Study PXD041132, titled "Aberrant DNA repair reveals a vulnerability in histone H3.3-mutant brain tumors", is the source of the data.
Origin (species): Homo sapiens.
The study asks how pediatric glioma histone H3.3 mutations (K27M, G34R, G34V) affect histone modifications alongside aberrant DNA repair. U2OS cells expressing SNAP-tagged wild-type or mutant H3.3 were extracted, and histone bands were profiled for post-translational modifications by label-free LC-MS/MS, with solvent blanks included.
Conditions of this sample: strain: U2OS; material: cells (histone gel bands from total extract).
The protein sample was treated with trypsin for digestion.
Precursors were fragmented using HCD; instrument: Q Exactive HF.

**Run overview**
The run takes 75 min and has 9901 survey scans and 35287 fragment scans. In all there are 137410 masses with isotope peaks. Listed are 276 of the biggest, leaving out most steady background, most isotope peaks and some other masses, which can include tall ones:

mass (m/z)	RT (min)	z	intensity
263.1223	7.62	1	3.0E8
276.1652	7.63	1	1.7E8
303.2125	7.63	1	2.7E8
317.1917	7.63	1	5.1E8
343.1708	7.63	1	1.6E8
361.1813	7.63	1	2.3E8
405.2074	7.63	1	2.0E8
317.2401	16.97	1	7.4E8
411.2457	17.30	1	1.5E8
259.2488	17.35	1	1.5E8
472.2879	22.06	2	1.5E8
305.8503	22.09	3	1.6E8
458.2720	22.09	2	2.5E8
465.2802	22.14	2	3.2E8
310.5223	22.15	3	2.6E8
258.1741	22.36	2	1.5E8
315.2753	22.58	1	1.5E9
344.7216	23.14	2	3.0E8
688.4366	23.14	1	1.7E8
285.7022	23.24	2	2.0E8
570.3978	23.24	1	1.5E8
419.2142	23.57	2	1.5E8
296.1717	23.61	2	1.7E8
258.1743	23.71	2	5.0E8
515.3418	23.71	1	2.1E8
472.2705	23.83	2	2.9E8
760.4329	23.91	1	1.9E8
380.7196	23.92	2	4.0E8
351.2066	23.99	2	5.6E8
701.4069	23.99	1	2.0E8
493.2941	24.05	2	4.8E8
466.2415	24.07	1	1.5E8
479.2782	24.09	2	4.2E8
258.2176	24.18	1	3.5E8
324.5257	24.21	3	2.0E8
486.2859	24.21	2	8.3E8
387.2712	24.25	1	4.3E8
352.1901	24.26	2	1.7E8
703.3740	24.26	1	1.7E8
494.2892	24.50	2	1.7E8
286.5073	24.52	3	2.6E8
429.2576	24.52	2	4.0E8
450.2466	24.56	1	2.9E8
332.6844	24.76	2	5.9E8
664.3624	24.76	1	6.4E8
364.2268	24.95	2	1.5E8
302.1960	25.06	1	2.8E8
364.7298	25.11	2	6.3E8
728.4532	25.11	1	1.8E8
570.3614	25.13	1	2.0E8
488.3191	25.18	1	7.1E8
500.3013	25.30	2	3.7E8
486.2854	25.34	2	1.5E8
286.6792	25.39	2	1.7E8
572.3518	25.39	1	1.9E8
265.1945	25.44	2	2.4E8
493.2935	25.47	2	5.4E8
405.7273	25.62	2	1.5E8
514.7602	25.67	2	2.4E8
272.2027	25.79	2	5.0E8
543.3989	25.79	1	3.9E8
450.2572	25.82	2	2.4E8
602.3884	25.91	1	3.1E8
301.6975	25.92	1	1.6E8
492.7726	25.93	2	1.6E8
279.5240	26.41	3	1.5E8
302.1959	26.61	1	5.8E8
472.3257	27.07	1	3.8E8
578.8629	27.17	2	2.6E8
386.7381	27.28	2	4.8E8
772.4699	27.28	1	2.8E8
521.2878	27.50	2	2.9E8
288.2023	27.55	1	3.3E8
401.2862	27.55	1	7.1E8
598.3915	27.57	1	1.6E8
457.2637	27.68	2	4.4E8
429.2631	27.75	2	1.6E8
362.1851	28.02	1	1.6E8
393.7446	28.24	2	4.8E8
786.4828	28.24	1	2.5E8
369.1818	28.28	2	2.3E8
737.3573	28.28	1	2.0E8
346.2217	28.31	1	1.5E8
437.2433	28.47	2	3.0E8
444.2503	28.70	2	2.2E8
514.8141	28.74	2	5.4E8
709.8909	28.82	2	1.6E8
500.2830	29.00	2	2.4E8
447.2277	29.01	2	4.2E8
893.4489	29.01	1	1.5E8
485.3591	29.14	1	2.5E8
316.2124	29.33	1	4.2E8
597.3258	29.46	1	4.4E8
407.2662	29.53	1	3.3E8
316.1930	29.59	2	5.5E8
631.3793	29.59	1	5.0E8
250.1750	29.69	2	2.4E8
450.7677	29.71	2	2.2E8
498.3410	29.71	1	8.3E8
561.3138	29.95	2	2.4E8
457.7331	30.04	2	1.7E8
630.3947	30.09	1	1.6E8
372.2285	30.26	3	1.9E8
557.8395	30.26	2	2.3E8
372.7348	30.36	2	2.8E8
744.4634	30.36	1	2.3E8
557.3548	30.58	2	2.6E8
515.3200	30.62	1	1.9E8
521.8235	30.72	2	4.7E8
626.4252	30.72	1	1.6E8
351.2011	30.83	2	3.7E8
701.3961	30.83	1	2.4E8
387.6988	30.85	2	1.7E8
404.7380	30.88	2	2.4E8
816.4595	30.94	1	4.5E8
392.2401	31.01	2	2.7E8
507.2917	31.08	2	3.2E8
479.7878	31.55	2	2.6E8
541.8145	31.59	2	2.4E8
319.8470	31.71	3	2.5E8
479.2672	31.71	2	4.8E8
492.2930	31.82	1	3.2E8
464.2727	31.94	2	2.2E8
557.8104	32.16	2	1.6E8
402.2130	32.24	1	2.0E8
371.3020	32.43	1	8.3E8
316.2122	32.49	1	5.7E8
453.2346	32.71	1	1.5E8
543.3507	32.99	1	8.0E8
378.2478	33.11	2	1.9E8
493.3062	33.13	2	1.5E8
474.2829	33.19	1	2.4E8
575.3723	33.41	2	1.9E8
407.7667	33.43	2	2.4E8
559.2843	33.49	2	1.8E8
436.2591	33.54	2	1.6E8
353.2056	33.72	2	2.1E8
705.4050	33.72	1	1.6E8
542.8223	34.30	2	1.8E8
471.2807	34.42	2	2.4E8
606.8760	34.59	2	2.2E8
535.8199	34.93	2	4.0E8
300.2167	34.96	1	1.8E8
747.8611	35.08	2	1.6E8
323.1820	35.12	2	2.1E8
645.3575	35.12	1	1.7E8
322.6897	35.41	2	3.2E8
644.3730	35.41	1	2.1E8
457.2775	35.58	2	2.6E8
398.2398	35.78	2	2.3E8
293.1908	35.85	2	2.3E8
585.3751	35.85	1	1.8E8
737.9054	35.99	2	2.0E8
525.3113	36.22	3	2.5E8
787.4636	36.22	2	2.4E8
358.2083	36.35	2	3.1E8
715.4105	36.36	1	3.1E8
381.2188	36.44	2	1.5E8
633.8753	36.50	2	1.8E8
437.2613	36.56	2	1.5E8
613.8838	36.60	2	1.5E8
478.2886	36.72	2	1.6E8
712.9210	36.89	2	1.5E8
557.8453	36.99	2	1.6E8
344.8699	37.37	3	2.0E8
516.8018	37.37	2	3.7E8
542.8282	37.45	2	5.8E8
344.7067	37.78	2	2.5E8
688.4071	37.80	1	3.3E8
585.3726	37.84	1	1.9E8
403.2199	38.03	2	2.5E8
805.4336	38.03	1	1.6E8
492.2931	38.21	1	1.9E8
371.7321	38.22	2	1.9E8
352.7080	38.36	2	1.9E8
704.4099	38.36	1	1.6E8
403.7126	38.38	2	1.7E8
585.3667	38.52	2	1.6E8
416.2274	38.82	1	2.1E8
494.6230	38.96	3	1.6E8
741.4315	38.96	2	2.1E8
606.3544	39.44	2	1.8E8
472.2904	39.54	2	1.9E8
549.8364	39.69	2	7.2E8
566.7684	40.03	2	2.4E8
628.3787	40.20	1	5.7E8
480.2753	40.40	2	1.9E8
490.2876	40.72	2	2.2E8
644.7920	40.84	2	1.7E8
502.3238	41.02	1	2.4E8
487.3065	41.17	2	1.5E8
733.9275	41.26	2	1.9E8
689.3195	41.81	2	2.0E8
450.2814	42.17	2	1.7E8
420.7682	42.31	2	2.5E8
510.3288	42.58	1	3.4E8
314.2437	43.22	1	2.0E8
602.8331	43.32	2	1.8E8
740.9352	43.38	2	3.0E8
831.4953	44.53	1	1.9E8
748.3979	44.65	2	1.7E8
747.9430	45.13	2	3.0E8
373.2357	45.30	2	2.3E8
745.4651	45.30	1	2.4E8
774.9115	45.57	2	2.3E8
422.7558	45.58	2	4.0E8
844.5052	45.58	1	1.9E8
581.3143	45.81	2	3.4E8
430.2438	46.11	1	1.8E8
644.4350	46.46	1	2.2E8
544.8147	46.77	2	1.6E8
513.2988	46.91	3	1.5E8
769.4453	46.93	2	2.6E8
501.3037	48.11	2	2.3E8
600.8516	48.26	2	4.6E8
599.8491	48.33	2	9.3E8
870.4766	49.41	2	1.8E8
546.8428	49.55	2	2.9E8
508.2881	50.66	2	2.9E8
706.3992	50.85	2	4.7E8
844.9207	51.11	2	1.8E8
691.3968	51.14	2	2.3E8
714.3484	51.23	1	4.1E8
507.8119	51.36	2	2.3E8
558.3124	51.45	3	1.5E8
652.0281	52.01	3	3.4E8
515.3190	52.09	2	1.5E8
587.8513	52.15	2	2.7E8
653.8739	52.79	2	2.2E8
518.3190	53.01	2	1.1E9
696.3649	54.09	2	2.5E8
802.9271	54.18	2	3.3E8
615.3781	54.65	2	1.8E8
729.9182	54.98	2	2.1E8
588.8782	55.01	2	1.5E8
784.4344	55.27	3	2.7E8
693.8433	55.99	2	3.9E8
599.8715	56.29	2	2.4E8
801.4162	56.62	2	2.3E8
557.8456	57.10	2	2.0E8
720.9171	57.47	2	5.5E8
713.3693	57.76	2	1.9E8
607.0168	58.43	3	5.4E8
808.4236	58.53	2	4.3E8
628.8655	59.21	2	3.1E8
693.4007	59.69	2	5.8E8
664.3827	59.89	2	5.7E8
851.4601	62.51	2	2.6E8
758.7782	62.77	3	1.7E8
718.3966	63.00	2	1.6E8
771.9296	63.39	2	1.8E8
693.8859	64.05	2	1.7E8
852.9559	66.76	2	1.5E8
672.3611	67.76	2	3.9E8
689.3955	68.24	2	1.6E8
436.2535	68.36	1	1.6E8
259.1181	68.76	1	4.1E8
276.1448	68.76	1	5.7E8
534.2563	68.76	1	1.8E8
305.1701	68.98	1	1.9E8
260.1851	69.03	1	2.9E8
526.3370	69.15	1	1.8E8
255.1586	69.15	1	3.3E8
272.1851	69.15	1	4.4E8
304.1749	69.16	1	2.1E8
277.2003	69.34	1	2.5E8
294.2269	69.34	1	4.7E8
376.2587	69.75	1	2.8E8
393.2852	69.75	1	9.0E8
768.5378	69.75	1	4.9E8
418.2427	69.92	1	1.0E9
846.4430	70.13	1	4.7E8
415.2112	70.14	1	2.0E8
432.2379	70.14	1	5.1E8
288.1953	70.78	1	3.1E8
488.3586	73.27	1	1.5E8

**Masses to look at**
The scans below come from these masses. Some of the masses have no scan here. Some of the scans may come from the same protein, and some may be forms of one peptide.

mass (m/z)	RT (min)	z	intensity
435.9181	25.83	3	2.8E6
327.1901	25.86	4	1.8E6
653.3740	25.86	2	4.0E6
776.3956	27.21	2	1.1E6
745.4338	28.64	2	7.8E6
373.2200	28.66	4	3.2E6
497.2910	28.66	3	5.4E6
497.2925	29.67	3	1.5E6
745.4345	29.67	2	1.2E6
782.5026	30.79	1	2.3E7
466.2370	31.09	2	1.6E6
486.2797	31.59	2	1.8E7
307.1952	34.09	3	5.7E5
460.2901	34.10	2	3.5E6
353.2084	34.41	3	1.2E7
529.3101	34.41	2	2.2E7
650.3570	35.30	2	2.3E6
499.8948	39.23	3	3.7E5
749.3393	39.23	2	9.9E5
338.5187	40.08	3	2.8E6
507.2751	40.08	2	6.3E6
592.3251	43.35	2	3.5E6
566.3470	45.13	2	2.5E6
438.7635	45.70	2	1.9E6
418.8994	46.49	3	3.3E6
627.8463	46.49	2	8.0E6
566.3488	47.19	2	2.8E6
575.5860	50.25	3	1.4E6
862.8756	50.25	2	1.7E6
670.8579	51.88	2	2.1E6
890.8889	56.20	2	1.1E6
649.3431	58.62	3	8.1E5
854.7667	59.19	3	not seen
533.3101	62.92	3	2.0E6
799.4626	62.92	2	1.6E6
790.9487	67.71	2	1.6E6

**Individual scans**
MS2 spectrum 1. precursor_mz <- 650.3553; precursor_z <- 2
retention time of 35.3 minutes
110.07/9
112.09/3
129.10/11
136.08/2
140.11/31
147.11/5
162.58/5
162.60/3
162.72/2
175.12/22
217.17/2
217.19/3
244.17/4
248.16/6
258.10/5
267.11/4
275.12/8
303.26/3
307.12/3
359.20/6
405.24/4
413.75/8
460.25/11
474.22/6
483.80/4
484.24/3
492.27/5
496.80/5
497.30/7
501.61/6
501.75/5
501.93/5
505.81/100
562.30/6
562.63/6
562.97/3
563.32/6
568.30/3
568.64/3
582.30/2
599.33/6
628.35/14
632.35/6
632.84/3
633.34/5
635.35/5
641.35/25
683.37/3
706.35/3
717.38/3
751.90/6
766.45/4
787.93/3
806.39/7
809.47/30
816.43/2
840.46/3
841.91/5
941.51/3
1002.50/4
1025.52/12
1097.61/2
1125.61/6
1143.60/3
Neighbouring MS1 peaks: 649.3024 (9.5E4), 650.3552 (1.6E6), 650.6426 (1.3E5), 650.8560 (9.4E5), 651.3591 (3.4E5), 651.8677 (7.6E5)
First choice: SSDK[Propionyl]PIRTPSR (confidence 0.90)
Protein: Endophilin-A2 (SH3GL1, Q99961)
Peak annotations:
imm. R-NH3 112.09
y1 175.12
y3 359.20
y7-NH3^2+ 405.24
y7^2+ 413.75
y4 460.25
b4 474.22
internal SDK[Propionyl]P 484.24
y8-H2O^2+ 496.80
y8-NH3^2+ 497.30
y8^2+ 505.81
y9^2+ 563.32
y5-NH3 599.33
precursor-H2O^2+ 641.35
y7-NH3 809.47
b7 840.46
b8 941.51

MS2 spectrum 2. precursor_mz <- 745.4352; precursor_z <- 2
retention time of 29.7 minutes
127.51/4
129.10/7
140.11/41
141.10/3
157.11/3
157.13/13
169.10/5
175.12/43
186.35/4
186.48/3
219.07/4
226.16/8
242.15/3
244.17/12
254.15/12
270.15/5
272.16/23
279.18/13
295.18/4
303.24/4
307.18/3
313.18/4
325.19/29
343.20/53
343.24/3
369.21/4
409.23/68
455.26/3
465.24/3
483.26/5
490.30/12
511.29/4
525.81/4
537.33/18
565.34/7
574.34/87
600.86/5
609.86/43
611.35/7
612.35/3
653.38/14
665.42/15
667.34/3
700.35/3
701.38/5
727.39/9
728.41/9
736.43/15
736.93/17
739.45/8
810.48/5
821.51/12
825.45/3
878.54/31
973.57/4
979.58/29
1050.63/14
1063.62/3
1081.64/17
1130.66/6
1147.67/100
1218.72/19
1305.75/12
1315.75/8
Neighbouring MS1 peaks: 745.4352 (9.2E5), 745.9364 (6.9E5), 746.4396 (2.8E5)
First choice: K[Propionyl]SAPATGGVKKPHR (confidence 0.85)
Protein: Histone H3.1 (H3C1, P68431) (or a close relative)
Peak annotations:
internal AP-CO 141.10
y1-H2O 157.11
a1 157.13
internal AP 169.10
y1 175.12
internal KP 226.16
a2 244.17
b2-H2O 254.15
internal PAT 270.15
b2 272.16
b3-H2O 325.19
b3 343.20
y3 409.23
internal PATGGV 483.26
y9^2+ 490.30
b5 511.29
y10^2+ 525.81
y4 537.33
y11-H2O^2+ 565.34
y11^2+ 574.34
y12-H2O^2+ 600.86
y12^2+ 609.86
y13^2+ 653.38
y5 665.42
precursor-H2O^2+ 736.43
precursor-H2O^2+ 13C 736.93
y7 821.51
b9 825.45
y8 878.54
y9 979.58
y10 1050.63
b11-H2O 1063.62
b11 1081.64
y11-NH3 1130.66
y11 1147.67
y12 1218.72
y13 1305.75
b13 1315.75

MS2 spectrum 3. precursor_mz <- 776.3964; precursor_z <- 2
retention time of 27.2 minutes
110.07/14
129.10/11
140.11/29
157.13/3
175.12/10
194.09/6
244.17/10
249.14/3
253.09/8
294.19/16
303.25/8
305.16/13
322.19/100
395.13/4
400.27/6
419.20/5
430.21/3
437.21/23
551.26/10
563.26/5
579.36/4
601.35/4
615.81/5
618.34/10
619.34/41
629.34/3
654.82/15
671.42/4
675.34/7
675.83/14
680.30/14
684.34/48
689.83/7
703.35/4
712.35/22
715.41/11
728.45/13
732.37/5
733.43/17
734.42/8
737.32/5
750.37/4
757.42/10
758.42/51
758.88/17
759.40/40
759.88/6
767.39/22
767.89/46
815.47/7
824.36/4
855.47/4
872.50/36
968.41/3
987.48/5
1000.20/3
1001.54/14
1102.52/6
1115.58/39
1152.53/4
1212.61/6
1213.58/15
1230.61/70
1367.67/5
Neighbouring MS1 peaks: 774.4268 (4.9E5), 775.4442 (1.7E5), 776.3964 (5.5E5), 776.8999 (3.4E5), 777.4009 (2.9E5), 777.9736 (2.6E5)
First choice: K[Propionyl]HDNEGSGSK[Propionyl]RPK (confidence 0.90)
Protein: X-ray repair cross-complementing protein 6 (XRCC6, P12956)
Peak annotations:
imm. H 110.07
y1-H2O 129.10
a1 157.13
y2 244.17
internal HD 253.09
a2 294.19
b2-NH3 305.16
b2 322.19
y3 400.27
b3-H2O 419.20
b3 437.21
b4 551.26
y11^2+ 615.81
b11^2+ 654.82
y5 671.42
y12-H2O^2+ 675.34
y12-NH3^2+ 675.83
b5 680.30
y12^2+ 684.34
b12^2+ 703.35
y6 728.45
b6 737.32
precursor-H2O^2+ 767.39
precursor-NH3^2+ 767.89
y7 815.47
b7 824.36
y8-NH3 855.47
y8 872.50
b9 968.41
y9 1001.54
y10 1115.58
b10 1152.53
y11-H2O 1212.61
y11-NH3 1213.58
y11 1230.61
y12 1367.67

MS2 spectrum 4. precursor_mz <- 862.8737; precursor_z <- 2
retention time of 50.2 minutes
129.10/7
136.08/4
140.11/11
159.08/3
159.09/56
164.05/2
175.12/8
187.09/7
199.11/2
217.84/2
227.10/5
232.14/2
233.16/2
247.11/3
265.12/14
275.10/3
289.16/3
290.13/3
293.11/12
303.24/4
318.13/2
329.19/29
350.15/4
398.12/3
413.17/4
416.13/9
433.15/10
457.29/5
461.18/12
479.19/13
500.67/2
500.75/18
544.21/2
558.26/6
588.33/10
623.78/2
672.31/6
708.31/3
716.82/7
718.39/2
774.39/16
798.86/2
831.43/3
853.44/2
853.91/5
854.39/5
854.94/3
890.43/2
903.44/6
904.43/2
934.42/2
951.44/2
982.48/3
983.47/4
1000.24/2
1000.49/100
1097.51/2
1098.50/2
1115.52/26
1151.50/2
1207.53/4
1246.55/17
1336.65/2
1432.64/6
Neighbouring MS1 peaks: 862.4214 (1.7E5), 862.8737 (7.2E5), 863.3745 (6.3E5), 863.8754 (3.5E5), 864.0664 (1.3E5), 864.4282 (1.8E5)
First choice: EYWMDPEGEMKPGR (confidence 0.99)
Protein: Activated RNA polymerase II transcriptional coactivator p15 (SUB1, P53999)
Peak annotations:
imm. Y 136.08
imm. W 159.09
y1 175.12
internal PE-CO 199.11
internal PE 227.10
y2 232.14
a2 265.12
b2-H2O 275.10
internal WM-CO 290.13
b2 293.11
internal WM 318.13
y3 329.19
internal YW 350.15
internal PEGE 413.17
y4 457.29
b3-H2O 461.18
b3 479.19
y9^2+ 500.75
internal PEGEM 544.21
y10^2+ 558.26
y5 588.33
y11^2+ 623.78
y12-NH3^2+ 708.31
y12^2+ 716.82
y7 774.39
y8 903.44
y9-H2O 982.48
y9-NH3 983.47
y9 1000.49
y10-H2O 1097.51
y10-NH3 1098.50
y10 1115.52
y11 1246.55
y12 1432.64

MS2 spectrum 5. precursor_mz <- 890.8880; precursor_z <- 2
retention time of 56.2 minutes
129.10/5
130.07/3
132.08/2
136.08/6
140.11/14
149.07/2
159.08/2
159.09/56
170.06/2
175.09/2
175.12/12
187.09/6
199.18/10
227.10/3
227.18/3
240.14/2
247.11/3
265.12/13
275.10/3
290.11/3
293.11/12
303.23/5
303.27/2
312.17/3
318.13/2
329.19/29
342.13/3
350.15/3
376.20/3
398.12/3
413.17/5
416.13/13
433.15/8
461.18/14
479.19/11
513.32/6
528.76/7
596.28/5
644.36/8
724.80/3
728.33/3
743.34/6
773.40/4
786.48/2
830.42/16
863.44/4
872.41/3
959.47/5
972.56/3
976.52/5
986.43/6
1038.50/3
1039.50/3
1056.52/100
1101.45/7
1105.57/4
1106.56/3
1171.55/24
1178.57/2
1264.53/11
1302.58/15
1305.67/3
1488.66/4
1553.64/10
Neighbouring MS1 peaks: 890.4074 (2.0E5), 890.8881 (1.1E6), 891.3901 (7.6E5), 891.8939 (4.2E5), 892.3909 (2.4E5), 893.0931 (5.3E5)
Relative to scan 4, this peptide measures about 56.03 Da heavier. Recurring here: that scan's b2, b3, y1 and y3. Shifted by that mass: that scan's y4 to 513.32, y5 to 644.36, y7 to 830.42, y8 to 959.47, y9 to 1056.52.
First choice: EYWMDPEGEMK[Propionyl]PGR (confidence 0.90)
Protein: Activated RNA polymerase II transcriptional coactivator p15 (SUB1, P53999)
Peak annotations:
imm. Y 136.08
imm. W 159.09
y1 175.12
internal PE 227.10
a2 265.12
b2-H2O 275.10
b2 293.11
y3-NH3 312.17
internal WM 318.13
y3 329.19
internal DPE 342.13
internal YW 350.15
internal PEGE 413.17
b3-H2O 461.18
b3 479.19
y4 513.32
y9^2+ 528.76
y5 644.36
internal PEGEMK[Propionyl] 728.33
y6 773.40
y7 830.42
y8 959.47
y9-H2O 1038.50
y9-NH3 1039.50
y9 1056.52
y10 1171.55
y11 1302.58
y12 1488.66

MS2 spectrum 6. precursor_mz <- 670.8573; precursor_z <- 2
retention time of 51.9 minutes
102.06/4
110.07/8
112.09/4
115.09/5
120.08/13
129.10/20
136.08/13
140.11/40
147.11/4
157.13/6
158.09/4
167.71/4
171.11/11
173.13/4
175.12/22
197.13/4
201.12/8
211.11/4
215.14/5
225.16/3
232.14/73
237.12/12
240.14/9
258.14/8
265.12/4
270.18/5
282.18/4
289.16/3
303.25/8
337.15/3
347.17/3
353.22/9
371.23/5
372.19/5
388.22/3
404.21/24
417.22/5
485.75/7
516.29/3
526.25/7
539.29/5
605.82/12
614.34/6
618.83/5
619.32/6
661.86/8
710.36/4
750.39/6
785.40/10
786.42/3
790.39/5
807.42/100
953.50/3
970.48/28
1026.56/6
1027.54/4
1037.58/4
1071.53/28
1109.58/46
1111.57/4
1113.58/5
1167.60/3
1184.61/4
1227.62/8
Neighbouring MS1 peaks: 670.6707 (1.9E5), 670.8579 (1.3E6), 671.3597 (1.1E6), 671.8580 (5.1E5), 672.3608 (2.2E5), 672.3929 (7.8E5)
First choice: LGVTYPK[Propionyl]GMYR (confidence 0.90)
Protein: UDP-N-acetylhexosamine pyrophosphorylase-like protein 1 (UAP1L1, Q3KQV9)
Peak annotations:
imm. R-NH3 112.09
imm. Y 136.08
y1-NH3 158.09
b2 171.11
internal VT-CO 173.13
y1 175.12
internal VT 201.12
internal TY-CO 237.12
internal GVT-H2O 240.14
internal GVT 258.14
internal TY 265.12
b3 270.18
internal PK[Propionyl] 282.18
b4-H2O 353.22
b4 371.23
y6^2+ 404.21
y7^2+ 485.75
b5-H2O 516.29
y4 526.25
precursor-H2O^2+ 661.86
y5 710.36
y6-NH3 790.39
y6 807.42
y7 970.48
y8 1071.53
y10 1227.62

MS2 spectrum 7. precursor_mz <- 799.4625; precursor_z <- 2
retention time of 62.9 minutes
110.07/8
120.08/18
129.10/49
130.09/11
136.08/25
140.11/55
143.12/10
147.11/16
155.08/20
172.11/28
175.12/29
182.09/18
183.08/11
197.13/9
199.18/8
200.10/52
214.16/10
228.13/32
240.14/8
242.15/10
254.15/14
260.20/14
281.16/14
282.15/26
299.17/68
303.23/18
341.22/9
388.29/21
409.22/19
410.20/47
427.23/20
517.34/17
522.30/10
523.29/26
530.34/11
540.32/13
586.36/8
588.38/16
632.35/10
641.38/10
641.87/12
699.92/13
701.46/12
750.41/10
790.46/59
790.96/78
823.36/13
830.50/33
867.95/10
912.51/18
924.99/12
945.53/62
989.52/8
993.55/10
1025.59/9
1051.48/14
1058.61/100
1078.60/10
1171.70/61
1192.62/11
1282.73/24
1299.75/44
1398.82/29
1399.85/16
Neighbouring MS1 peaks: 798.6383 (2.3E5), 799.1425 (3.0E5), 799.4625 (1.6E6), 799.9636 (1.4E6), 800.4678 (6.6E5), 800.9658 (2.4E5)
First choice: QAVQILDELAEKLK (confidence 0.99)
Protein: Endophilin-A2 (SH3GL1, Q99961)
Peak annotations:
y1-H2O 129.10
y1-NH3 130.09
y1 147.11
a2 172.11
b2-H2O 182.09
b2-NH3 183.08
b2 200.10
internal QI-CO 214.16
internal VQ 228.13
internal QI 242.15
y2 260.20
b3-H2O 281.16
b3-NH3 282.15
b3 299.17
internal VQI 341.22
y3 388.29
b4-H2O 409.22
b4-NH3 410.20
b4 427.23
y4 517.34
b5-H2O 522.30
b5-NH3 523.29
b5 540.32
y10^2+ 586.36
y5 588.38
y11-H2O^2+ 641.38
y11-NH3^2+ 641.87
y12^2+ 699.92
y6 701.46
b7-H2O 750.41
precursor-H2O^2+ 790.46
precursor-NH3^2+ 790.96
y7 830.50
y8 945.53
y9 1058.61
y10 1171.70
b11-H2O 1192.62
y11-NH3 1282.73
y11 1299.75
y12 1398.82

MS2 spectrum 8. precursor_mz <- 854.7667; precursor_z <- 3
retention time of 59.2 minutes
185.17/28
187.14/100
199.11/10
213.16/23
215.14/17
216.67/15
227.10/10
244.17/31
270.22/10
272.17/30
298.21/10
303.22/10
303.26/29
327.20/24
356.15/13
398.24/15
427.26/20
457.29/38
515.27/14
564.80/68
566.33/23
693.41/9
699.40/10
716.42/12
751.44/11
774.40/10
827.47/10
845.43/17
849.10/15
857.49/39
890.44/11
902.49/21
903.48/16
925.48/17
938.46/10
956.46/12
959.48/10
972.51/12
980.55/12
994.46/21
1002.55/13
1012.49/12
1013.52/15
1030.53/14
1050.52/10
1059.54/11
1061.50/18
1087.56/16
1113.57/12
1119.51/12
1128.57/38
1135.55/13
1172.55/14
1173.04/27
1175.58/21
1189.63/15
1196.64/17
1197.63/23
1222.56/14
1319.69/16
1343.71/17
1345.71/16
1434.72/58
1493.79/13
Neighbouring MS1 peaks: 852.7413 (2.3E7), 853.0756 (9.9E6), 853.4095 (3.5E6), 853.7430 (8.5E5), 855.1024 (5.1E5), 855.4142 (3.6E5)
First choice: VLIDIREYWMDPEGEMKPGRK (confidence 0.90)
Protein: Activated RNA polymerase II transcriptional coactivator p15 (SUB1, P53999)
Peak annotations:
a2 185.17
b2 213.16
y2 303.22
y4 457.29
y10^2+ 564.80
y6-NH3 699.40
y6 716.42
y7-H2O 827.47
precursor-NH3^3+ 849.10
y8 902.49
b8 1002.55
y9-H2O 1013.52
y17^2+ 1061.50
y10 1128.57
y19^2+ 1175.58
b10 1319.69
b11 1434.72

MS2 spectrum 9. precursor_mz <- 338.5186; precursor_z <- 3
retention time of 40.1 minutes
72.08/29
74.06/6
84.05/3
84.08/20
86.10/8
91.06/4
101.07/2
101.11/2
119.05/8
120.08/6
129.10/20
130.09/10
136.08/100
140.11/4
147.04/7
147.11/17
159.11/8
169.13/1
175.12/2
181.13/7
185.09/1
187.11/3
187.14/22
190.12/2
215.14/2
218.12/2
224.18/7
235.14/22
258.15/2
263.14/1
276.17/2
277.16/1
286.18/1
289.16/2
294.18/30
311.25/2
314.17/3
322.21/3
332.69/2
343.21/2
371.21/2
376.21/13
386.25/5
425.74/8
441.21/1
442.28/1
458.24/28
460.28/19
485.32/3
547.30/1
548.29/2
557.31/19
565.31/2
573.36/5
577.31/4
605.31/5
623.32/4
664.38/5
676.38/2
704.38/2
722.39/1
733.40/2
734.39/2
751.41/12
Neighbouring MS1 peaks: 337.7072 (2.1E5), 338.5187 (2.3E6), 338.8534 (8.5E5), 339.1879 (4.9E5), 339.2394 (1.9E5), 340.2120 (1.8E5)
First choice: YVSVRDFK (confidence 0.99)
Protein: Activated RNA polymerase II transcriptional coactivator p15 (SUB1, P53999)
Peak annotations:
imm. V 72.08
y1^2+ 74.06
imm. K-NH3 84.08
imm. K 101.11
imm. F 120.08
y1-H2O 129.10
y1-NH3 130.09
imm. Y 136.08
y1 147.11
internal VS-CO 159.11
internal VS 187.11
a2 235.14
b2 263.14
y2-H2O 276.17
y2-NH3 277.16
internal VSV 286.18
y2 294.18
y5^2+ 332.69
internal SVR 343.21
internal VRD 371.21
y6^2+ 376.21
y7^2+ 425.74
internal VSVR 442.28
internal SVRD 458.24
y4-H2O 547.30
y4-NH3 548.29
y4 565.31
y5 664.38
y6-H2O 733.40
y6-NH3 734.39
y6 751.41

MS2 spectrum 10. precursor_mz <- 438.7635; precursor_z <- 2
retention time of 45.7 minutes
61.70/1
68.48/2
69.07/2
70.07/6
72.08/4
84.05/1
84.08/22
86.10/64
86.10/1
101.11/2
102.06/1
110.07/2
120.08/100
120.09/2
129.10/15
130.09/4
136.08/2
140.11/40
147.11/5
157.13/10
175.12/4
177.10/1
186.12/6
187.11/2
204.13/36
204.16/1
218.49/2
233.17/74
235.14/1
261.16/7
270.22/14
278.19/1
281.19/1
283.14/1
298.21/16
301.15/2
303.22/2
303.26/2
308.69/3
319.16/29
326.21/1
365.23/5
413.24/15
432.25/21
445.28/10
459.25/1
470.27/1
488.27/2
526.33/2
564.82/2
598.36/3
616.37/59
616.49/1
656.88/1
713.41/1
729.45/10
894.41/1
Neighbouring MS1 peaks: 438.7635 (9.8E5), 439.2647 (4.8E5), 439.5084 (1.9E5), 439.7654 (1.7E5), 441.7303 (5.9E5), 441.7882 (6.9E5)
First choice: FIK[Propionyl]IDGK (confidence 0.65); FLK[Propionyl]IDGK (confidence 0.25)
Mass alone cannot separate the I and L versions.
Protein: Small ribosomal subunit protein eS4, X isoform (RPS4X, P62701) (or a close relative)
Peak annotations, assuming the first:
imm. K-NH3 84.08
imm. L/I 86.10
imm. K 101.11
imm. F 120.08
y1-H2O 129.10
y1-NH3 130.09
y1 147.11
y2-H2O 186.12
y2-NH3 187.11
y2 204.13
a2 233.17
b2 261.16
internal IK[Propionyl]-CO 270.22
internal IK[Propionyl] 298.21
y3-H2O 301.15
y5^2+ 308.69
y3 319.16
y6^2+ 365.23
internal K[Propionyl]ID 413.24
y4 432.25
b3 445.28
y5-H2O 598.36
y5 616.37
y6 729.45

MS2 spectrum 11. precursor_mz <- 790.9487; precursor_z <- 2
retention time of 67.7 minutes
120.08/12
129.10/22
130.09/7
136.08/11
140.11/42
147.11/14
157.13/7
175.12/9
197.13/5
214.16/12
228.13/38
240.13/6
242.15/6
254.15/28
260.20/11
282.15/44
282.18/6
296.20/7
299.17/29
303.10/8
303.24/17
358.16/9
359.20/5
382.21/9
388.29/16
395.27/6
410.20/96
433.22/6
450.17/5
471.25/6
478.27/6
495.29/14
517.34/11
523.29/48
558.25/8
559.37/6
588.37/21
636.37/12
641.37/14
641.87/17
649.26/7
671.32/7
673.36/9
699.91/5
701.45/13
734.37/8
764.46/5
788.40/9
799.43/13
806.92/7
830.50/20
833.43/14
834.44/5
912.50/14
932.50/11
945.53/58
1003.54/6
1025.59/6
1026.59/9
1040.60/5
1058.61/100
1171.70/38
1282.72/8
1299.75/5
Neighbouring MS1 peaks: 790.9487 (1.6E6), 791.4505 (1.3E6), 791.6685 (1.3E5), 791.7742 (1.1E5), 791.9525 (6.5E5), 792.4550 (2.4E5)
Relative to scan 7, this peptide measures about 17.03 Da lighter. Shared peaks include scan 7's y5, y6, y7, y8, y9, y10, y11 and y12^2+. Shifted by that mass: that scan's b3 to 282.15, b4 to 410.20, b5 to 523.29.
First choice: [Gln->pyro-Glu]-QAVQILDELAEKLK (confidence 0.99)
Protein: Endophilin-A2 (SH3GL1, Q99961)
Peak annotations:
y1-H2O 129.10
y1-NH3 130.09
y1 147.11
internal QI-CO 214.16
internal VQ 228.13
internal QI 242.15
a3 254.15
y2 260.20
b3 282.15
internal AVQ 299.17
internal LDE 358.16
a4 382.21
y3 388.29
b4 410.20
internal ILDE 471.25
y4 517.34
b5 523.29
y5 588.37
b6 636.37
y11-H2O^2+ 641.37
y11-NH3^2+ 641.87
y12^2+ 699.91
y6 701.45
b7-NH3 734.37
y7 830.50
y8 945.53
y9-H2O 1040.60
y9 1058.61
y10 1171.70
y11-NH3 1282.72
y11 1299.75

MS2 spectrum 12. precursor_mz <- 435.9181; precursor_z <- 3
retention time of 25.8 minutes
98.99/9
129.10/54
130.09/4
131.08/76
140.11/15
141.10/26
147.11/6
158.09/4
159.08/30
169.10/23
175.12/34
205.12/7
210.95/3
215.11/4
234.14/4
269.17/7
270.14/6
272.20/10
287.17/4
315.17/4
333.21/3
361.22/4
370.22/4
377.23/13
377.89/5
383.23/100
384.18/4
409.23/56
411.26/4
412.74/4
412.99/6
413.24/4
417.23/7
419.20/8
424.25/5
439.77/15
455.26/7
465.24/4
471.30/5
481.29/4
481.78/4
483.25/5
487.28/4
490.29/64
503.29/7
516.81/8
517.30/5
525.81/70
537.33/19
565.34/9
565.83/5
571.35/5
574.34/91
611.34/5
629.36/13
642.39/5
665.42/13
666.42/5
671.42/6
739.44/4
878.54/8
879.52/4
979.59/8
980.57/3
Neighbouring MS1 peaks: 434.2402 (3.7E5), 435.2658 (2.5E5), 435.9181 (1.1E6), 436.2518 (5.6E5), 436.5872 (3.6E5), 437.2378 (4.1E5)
Relative to scan 2, the neutral mass is about 184.12 Da lighter. The peaks in common include that scan's y3, y4, y5, y8, y9, y9^2+, y10^2+ and y11^2+. Moved by the same mass: scan 2's b3 to 159.08 (b2 here).
First choice: SAPATGGVKKPHR (confidence 0.99)
Protein: Histone H3.1 (H3C1, P68431) (or a close relative)
Peak annotations:
a2 131.08
internal AP-CO 141.10
y1-NH3 158.09
b2 159.08
internal AP 169.10
y1 175.12
y3^2+ 205.12
y4^2+ 269.17
internal PAT 270.14
internal TGGV 315.17
y5^2+ 333.21
y11^3+ 383.23
y3 409.23
y7^2+ 411.26
y8^2+ 439.77
y9-H2O^2+ 481.29
y9-NH3^2+ 481.78
y9^2+ 490.29
y10-H2O^2+ 516.81
y10-NH3^2+ 517.30
y10^2+ 525.81
y4 537.33
y11-H2O^2+ 565.34
y11-NH3^2+ 565.83
y11^2+ 574.34
y5 665.42
y8 878.54
y9 979.59

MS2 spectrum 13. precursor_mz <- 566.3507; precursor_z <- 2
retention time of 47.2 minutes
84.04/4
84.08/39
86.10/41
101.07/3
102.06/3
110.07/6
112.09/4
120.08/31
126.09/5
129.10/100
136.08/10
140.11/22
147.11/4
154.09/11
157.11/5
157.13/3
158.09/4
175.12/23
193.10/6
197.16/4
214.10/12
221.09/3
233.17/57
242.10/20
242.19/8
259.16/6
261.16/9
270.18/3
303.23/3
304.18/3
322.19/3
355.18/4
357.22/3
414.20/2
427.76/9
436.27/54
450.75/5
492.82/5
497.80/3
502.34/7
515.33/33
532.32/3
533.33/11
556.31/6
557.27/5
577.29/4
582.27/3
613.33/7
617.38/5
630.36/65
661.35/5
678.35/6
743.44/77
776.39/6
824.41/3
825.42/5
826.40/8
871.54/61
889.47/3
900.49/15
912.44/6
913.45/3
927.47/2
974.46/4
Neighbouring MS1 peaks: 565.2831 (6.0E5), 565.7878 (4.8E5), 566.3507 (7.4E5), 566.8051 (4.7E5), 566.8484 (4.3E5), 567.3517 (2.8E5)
First choice: FIKIDGK[Propionyl]VR (confidence 0.60); FLKIDGK[Propionyl]VR (confidence 0.25)
Mass alone cannot separate the I and L versions.
Protein: Small ribosomal subunit protein eS4, X isoform (RPS4X, P62701) (or a close relative)
Peak annotations, assuming the first:
imm. K-NH3 84.08
imm. L/I 86.10
imm. R-NH3 112.09
imm. F 120.08
y1-H2O 157.11
y1-NH3 158.09
y1 175.12
a2 233.17
internal IK 242.19
b2 261.16
internal KID 357.22
y7-NH3^2+ 427.76
y7^2+ 436.27
y8^2+ 492.82
b4 502.34
y4 515.33
y5-NH3 613.33
y5 630.36
y6 743.44
y7 871.54

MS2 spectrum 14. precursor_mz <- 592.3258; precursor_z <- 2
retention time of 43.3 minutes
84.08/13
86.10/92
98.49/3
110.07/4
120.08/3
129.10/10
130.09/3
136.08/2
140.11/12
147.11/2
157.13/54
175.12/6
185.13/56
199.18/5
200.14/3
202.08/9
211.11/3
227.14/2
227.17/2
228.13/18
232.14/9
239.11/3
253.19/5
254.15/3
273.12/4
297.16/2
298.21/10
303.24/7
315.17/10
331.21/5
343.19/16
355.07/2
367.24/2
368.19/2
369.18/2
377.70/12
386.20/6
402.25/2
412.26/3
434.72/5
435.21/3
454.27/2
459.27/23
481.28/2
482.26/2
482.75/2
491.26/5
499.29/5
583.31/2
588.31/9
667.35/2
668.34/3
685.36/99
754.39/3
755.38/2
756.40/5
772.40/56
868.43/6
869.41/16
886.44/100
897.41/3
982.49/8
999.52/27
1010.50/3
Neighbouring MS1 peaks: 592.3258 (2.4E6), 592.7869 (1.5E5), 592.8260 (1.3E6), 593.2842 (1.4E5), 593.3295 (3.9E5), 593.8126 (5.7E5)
First choice: ALINSPEGAVGR (confidence 0.99)
Protein: Deoxyribonuclease-2-alpha (DNASE2, O00115)
Peak annotations:
imm. L/I 86.10
a2 157.13
y1 175.12
b2 185.13
internal LI-CO 199.18
internal IN-CO 200.14
internal NS 202.08
internal LI 227.17
internal IN 228.13
y2 232.14
internal INS-H2O 297.16
b3 298.21
internal INS 315.17
y3 331.21
y7^2+ 343.19
y8-H2O^2+ 377.70
y4 402.25
b4 412.26
y9-H2O^2+ 434.72
y9-NH3^2+ 435.21
y5 459.27
b5-H2O 481.28
b5-NH3 482.26
y10-H2O^2+ 491.26
b5 499.29
y6 588.31
y7-H2O 667.35
y7-NH3 668.34
y7 685.36
y8-H2O 754.39
y8 772.40
y9-H2O 868.43
y9-NH3 869.41
y9 886.44
y10-NH3 982.49
y10 999.52

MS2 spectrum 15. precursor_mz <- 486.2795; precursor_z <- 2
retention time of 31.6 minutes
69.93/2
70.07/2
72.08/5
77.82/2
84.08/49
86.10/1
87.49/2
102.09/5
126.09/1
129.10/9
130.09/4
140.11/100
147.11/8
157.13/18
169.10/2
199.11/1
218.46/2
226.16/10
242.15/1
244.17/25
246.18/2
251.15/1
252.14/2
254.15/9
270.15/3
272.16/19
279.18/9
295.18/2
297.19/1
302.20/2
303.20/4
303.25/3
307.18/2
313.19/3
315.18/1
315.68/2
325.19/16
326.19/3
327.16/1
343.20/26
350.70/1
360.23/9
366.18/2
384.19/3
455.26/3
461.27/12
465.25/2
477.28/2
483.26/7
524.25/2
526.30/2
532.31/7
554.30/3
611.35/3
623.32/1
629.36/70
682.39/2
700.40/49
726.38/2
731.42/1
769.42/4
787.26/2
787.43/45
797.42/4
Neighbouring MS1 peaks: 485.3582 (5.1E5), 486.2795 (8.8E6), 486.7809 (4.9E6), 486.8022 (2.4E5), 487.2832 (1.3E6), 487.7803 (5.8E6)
Relative to scan 2, the neutral mass is about 518.31 Da lighter. Recurring here: that scan's b2 and b3. Shifted by that mass: that scan's y5 to 147.11 (y1 here), y7 to 303.20 (y3 here), y8 to 360.23 (y4 here), y9 to 461.27 (y5 here), y10 to 532.31 (y6 here).
First choice: K[Propionyl]SAPATGGVK (confidence 0.90)
Protein: Histone H3.1 (H3C1, P68431) (or a close relative)
Peak annotations:
imm. P 70.07
imm. V 72.08
imm. K-NH3 84.08
y1-H2O 129.10
y1-NH3 130.09
y1 147.11
a1 157.13
internal AP 169.10
a2 244.17
y2 246.18
internal PAT-H2O 252.14
b2-H2O 254.15
internal PAT 270.15
b2 272.16
y3 303.20
y7^2+ 315.18
b3-H2O 325.19
internal SAPA 327.16
b3 343.20
y8^2+ 350.70
y4 360.23
internal PATGG 384.19
y5 461.27
precursor-H2O^2+ 477.28
internal PATGGV 483.26
y6 532.31
y7-H2O 611.35
y7 629.36
y8-H2O 682.39
y8 700.40
b8 726.38
y9-H2O 769.42
y9 787.43

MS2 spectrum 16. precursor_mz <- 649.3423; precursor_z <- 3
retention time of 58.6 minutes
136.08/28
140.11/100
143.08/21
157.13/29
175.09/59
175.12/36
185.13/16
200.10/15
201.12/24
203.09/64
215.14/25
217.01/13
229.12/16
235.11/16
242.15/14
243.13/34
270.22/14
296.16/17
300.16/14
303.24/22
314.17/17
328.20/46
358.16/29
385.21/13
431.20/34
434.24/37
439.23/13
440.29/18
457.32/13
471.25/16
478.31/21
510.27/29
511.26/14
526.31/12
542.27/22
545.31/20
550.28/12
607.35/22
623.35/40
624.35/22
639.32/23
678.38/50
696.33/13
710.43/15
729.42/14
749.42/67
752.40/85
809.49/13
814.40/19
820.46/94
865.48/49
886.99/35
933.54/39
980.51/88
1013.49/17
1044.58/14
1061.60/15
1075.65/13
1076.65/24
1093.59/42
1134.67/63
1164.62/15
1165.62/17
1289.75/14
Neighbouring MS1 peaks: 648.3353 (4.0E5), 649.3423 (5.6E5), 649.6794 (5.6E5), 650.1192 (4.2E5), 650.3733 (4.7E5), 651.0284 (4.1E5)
First choice: IEDLSQQAQLAAAEK[Propionyl]FK (confidence 0.85)
Protein: Nascent polypeptide-associated complex subunit alpha (NACA, Q13765)
Peak annotations:
a2 215.14
b2 243.13
b3 358.16
internal AEK[Propionyl] 385.21
b4 471.25
y3 478.31
y4 607.35
y5 678.38
y6 749.42
b7 814.40
y7 820.46
y8 933.54
b9 1013.49
y9-NH3 1044.58
y9 1061.60

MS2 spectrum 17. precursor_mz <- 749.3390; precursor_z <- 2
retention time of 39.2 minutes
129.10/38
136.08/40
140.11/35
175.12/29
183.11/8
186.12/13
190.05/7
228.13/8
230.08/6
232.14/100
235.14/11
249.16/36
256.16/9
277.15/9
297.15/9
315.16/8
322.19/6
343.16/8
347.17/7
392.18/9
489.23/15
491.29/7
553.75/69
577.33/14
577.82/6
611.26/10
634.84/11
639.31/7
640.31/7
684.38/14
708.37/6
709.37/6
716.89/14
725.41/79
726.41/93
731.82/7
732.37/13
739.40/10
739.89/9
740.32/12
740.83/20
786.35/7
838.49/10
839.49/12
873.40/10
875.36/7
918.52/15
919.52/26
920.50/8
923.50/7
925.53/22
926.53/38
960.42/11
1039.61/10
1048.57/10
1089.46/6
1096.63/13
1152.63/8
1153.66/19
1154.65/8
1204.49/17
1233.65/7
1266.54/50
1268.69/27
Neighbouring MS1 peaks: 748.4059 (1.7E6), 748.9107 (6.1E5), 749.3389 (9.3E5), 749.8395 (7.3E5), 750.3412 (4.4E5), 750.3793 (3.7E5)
First choice: YLDESSGGWRDGR (confidence 0.90)
Protein: Deoxyribonuclease-2-alpha (DNASE2, O00115)
Peak annotations:
imm. Y 136.08
y1 175.12
y2 232.14
a2 249.16
b2 277.15
y3 347.17
b3 392.18
y9^2+ 489.23
y10^2+ 553.75
precursor-NH3^2+ 740.83
y8-NH3 873.40
y9-NH3 960.42
y11-NH3 1204.49
b11 1266.54

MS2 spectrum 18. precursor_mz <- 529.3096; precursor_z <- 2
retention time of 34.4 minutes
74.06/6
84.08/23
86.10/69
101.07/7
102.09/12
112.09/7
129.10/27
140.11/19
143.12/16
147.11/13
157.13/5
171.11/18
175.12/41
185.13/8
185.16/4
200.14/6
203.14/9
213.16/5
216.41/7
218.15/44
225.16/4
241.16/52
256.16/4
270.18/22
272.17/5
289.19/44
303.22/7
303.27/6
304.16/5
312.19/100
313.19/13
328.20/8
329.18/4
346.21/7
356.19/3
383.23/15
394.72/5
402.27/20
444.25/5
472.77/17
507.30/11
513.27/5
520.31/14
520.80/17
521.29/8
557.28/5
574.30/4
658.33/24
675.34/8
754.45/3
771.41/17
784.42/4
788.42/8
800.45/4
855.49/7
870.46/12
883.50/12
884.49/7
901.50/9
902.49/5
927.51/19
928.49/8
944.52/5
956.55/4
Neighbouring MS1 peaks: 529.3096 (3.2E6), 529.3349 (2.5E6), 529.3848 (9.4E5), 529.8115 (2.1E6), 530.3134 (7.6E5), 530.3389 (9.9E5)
First choice: IGVITNRER (confidence 0.99)
Protein: Small ribosomal subunit protein eS4, X isoform (RPS4X, P62701)
Peak annotations:
imm. T 74.06
imm. L/I 86.10
imm. R-NH3 112.09
a2 143.12
b2 171.11
y1 175.12
b3 270.18
y2 304.16
y5-H2O^2+ 329.18
y6^2+ 394.72
y7^2+ 444.25
y8^2+ 472.77
precursor-H2O^2+ 520.31
precursor-NH3^2+ 520.80
y4-NH3 557.28
y4 574.30
y5-NH3 658.33
y5 675.34
b7 754.45
y6-NH3 771.41
y6 788.42
b8 883.50
y8-NH3 927.51
y8 944.52

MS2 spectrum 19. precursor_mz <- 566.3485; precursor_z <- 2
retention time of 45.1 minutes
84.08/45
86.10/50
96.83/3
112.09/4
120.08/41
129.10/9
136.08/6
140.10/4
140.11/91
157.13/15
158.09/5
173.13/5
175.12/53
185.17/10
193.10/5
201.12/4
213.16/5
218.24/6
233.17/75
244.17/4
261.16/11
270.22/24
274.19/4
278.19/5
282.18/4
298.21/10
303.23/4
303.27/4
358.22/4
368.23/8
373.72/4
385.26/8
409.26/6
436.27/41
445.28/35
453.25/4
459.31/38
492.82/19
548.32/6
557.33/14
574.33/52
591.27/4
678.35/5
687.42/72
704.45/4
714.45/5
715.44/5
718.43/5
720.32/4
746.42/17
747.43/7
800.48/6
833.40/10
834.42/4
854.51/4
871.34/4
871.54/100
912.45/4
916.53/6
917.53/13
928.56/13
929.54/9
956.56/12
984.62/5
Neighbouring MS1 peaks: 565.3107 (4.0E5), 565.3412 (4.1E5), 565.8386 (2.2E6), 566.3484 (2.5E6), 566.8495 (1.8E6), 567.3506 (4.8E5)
First choice: FIK[Propionyl]IDGKVR (confidence 0.65); FLK[Propionyl]IDGKVR (confidence 0.25)
Mass alone cannot separate the I and L versions.
Protein: Small ribosomal subunit protein eS4, X isoform (RPS4X, P62701) (or a close relative)
Peak annotations, assuming the first:
imm. K-NH3 84.08
imm. L/I 86.10
imm. R-NH3 112.09
imm. F 120.08
y1-NH3 158.09
y1 175.12
a2 233.17
b2 261.16
internal IK[Propionyl]-CO 270.22
y2 274.19
internal IK[Propionyl] 298.21
y3-NH3 385.26
y7^2+ 436.27
b3 445.28
y4 459.31
y8^2+ 492.82
y5 574.33
y6 687.42
y7-NH3 854.51
y7 871.54
y8 984.62

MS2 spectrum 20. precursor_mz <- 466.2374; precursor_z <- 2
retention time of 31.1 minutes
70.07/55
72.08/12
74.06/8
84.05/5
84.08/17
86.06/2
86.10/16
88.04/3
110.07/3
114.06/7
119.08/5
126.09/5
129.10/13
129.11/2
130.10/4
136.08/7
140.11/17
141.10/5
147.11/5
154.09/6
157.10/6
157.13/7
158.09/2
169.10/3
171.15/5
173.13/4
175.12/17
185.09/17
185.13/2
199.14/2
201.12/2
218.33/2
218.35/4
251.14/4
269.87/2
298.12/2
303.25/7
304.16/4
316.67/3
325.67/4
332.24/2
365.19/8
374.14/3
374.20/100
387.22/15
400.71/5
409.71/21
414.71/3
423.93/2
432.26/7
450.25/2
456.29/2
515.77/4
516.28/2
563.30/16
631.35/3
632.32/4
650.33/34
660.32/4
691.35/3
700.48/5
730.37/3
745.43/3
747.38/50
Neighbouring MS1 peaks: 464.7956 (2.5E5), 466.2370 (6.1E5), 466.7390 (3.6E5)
First choice: [Acetyl]-AAPSMKER (confidence 0.99)
Protein: Cytochrome c oxidase assembly factor 6 homolog (COA6, Q5JTJ3)
Peak annotations:
imm. P 70.07
imm. E-H2O 84.05
imm. K-NH3 84.08
a1 86.06
b1 114.06
internal AP-CO 141.10
a2 157.10
y1-NH3 158.09
internal AP 169.10
y1 175.12
b2 185.09
y2 304.16
y5-H2O^2+ 316.67
y5^2+ 325.67
y6-H2O^2+ 365.19
y6^2+ 374.20
y7-H2O^2+ 400.71
y7^2+ 409.71
y3 432.26
y4 563.30
y5-H2O 632.32
y5 650.33
y6 747.38

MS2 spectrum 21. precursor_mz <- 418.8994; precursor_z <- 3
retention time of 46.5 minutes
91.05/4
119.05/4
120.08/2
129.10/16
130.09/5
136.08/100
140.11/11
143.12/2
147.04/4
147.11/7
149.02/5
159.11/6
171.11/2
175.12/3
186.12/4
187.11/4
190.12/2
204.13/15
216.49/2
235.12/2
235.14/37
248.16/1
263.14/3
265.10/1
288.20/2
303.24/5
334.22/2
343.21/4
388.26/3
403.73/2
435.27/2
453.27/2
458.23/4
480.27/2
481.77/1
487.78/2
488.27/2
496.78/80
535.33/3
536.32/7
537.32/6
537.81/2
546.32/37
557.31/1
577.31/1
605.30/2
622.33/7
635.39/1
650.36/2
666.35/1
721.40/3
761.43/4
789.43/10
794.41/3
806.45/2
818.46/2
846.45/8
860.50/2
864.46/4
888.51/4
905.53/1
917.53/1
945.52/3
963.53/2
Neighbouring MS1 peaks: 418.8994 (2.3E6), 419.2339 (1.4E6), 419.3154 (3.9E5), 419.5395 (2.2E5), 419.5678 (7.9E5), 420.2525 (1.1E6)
Against scan 9, the neutral mass is about 241.14 Da heavier. Recurring here: that scan's b2 and y1. Shifted by that mass, divided by the ion's charge: scan 9's y2 to 535.33 (y4 here), y4 to 806.45 (y6 here), y5 to 905.53 (y7 here), y5^2+ to 453.27 (y7^2+ here), y6^2+ to 496.78 (y8^2+ here).
First choice: YVSVRDFK[Propionyl]GK (confidence 0.90)
Protein: Activated RNA polymerase II transcriptional coactivator p15 (SUB1, P53999)
Peak annotations:
imm. F 120.08
y1-H2O 129.10
y1-NH3 130.09
imm. Y 136.08
y1 147.11
y2-H2O 186.12
y2-NH3 187.11
y2 204.13
a2 235.14
b2 263.14
internal SVR 343.21
y3 388.26
y6^2+ 403.73
y7^2+ 453.27
internal SVRD 458.23
y8-H2O^2+ 487.78
y8-NH3^2+ 488.27
y8^2+ 496.78
y4 535.33
y9-H2O^2+ 537.32
y9^2+ 546.32
y5 650.36
y6-NH3 789.43
y6 806.45
y7 905.53

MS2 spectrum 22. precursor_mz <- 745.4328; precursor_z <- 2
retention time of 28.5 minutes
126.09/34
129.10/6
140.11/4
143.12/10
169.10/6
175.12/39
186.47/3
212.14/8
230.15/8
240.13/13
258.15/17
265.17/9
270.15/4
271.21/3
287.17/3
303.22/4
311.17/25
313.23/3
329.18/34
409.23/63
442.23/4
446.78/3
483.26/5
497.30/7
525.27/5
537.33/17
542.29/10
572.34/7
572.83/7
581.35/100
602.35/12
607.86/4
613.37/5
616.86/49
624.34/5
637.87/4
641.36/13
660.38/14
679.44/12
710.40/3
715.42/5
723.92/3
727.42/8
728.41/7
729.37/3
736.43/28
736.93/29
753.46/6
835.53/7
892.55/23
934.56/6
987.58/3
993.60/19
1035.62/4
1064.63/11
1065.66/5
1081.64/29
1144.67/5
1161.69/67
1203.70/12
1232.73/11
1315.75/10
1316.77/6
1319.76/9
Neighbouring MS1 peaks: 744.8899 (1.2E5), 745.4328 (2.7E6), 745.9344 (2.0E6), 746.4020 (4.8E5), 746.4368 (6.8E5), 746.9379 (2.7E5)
The same precursor as scan 2. A modification may sit on another residue here, which would move the fragments between the two sites. The peaks in common include scan 2's b11, b13, y1, y3 and y4.
First choice: KSAPATGGVK[Propionyl]KPHR (confidence 0.85)
Protein: Histone H3.1 (H3C1, P68431) (or a close relative)
Peak annotations:
y1 175.12
internal APA 240.13
b3-NH3 270.15
b3 287.17
y3 409.23
internal PATGGV 483.26
y4 537.33
y11^2+ 602.35
y12^2+ 637.87
precursor-H2O^2+ 736.43
precursor-H2O^2+ 13C 736.93
y8 934.56
b11 1081.64
y11 1203.70
b13 1315.75

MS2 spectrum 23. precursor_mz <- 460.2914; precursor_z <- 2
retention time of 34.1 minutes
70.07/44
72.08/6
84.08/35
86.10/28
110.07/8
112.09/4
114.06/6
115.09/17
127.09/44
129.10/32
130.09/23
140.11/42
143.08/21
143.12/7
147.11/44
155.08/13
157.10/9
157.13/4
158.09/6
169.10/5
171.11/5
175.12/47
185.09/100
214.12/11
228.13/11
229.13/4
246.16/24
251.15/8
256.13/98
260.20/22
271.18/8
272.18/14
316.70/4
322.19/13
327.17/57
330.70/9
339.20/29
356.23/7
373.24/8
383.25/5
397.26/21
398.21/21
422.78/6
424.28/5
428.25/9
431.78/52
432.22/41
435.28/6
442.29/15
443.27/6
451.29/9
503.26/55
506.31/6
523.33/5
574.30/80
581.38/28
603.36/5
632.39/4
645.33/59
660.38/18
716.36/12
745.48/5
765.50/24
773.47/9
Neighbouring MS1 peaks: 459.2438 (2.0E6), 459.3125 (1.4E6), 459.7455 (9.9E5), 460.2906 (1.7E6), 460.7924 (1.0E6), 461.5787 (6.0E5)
First choice: GPK[Propionyl]K[Propionyl]HLK (confidence 0.90)
Protein: Small ribosomal subunit protein eS4, X isoform (RPS4X, P62701) (or a close relative)
Peak annotations:
imm. P 70.07
imm. K-NH3 84.08
imm. L/I 86.10
imm. H 110.07
a2 127.09
y1-H2O 129.10
y1-NH3 130.09
y1 147.11
b2 155.08
y2 260.20
b5^2+ 330.70
b3 339.20
y5^2+ 383.25
y3 397.26
y6^2+ 431.78
internal K[Propionyl]HL 435.28
precursor-H2O^2+ 451.29
internal K[Propionyl]K[Propionyl]H 506.31
b4 523.33
y4 581.38
internal PK[Propionyl]K[Propionyl]H 603.36
a5 632.39
b5 660.38
a6 745.48
y5 765.50
b6 773.47

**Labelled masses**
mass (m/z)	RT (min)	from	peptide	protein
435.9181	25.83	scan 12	SAPATGGVKKPHR	H3C1 (or a close relative)
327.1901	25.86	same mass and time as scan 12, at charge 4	SAPATGGVKKPHR	H3C1 (or a close relative)
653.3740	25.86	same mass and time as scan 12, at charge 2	SAPATGGVKKPHR	H3C1 (or a close relative)
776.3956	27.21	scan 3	K[Propionyl]HDNEGSGSK[Propionyl]RPK	XRCC6
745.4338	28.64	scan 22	KSAPATGGVK[Propionyl]KPHR	H3C1 (or a close relative)
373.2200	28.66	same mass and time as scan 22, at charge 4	KSAPATGGVK[Propionyl]KPHR	H3C1 (or a close relative)
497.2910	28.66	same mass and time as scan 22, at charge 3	KSAPATGGVK[Propionyl]KPHR	H3C1 (or a close relative)
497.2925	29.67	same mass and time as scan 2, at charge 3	K[Propionyl]SAPATGGVKKPHR	H3C1 (or a close relative)
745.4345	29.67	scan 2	K[Propionyl]SAPATGGVKKPHR	H3C1 (or a close relative)
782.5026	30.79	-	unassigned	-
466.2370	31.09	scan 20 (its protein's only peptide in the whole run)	[Acetyl]-AAPSMKER	COA6 (rests on one peptide)
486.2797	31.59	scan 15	K[Propionyl]SAPATGGVK	H3C1 (or a close relative)
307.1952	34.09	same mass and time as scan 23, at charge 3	GPK[Propionyl]K[Propionyl]HLK	RPS4X (or a close relative)
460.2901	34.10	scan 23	GPK[Propionyl]K[Propionyl]HLK	RPS4X (or a close relative)
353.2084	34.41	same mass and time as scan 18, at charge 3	IGVITNRER	RPS4X
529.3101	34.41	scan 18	IGVITNRER	RPS4X
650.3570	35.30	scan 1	SSDK[Propionyl]PIRTPSR	SH3GL1
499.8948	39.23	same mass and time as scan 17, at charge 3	YLDESSGGWRDGR	DNASE2
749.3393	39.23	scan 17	YLDESSGGWRDGR	DNASE2
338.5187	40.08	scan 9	YVSVRDFK	SUB1
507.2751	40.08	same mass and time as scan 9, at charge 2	YVSVRDFK	SUB1
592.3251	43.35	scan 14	ALINSPEGAVGR	DNASE2
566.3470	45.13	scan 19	FIK[Propionyl]IDGKVR (I or L uncertain)	RPS4X (or a close relative)
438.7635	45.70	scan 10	FIK[Propionyl]IDGK (I or L uncertain)	RPS4X (or a close relative)
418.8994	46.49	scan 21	YVSVRDFK[Propionyl]GK	SUB1
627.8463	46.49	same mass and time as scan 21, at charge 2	YVSVRDFK[Propionyl]GK	SUB1
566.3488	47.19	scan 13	FIKIDGK[Propionyl]VR (I or L uncertain)	RPS4X (or a close relative)
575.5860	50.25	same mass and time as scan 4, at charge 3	EYWMDPEGEMKPGR	SUB1
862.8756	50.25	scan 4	EYWMDPEGEMKPGR	SUB1
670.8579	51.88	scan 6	LGVTYPK[Propionyl]GMYR	UAP1L1
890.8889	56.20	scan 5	EYWMDPEGEMK[Propionyl]PGR	SUB1
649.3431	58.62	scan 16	IEDLSQQAQLAAAEK[Propionyl]FK	NACA
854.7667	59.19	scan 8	VLIDIREYWMDPEGEMKPGRK	SUB1
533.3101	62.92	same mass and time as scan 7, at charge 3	QAVQILDELAEKLK	SH3GL1
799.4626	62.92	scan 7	QAVQILDELAEKLK	SH3GL1
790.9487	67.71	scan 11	[Gln->pyro-Glu]-QAVQILDELAEKLK	SH3GL1

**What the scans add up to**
- Scans 1, 7 and 11: 2 peptides of Endophilin-A2 (SH3GL1, Q99961). These scans cover residues 228-241 and 291-301 of its 368 residues.
- Scans 2, 12, 15 and 22: 3 peptides of Histone H3.1 (H3C1, P68431). These scans cover residues 28-41 of its 136 residues. Each could also come from a close relative.
- Scans 4, 5, 8, 9 and 21: 4 peptides of Activated RNA polymerase II transcriptional coactivator p15 (SUB1, P53999). These scans cover residues 71-101 of its 127 residues.
- Scans 10, 13, 18, 19 and 23: 4 peptides of Small ribosomal subunit protein eS4, X isoform (RPS4X, P62701). These scans cover residues 4-10, 69-77 and 192-200 of its 263 residues. 3 of the peptides could also come from a close relative.
- Scans 14 and 17: 2 peptides of Deoxyribonuclease-2-alpha (DNASE2, O00115). These scans cover residues 53-77 of its 360 residues.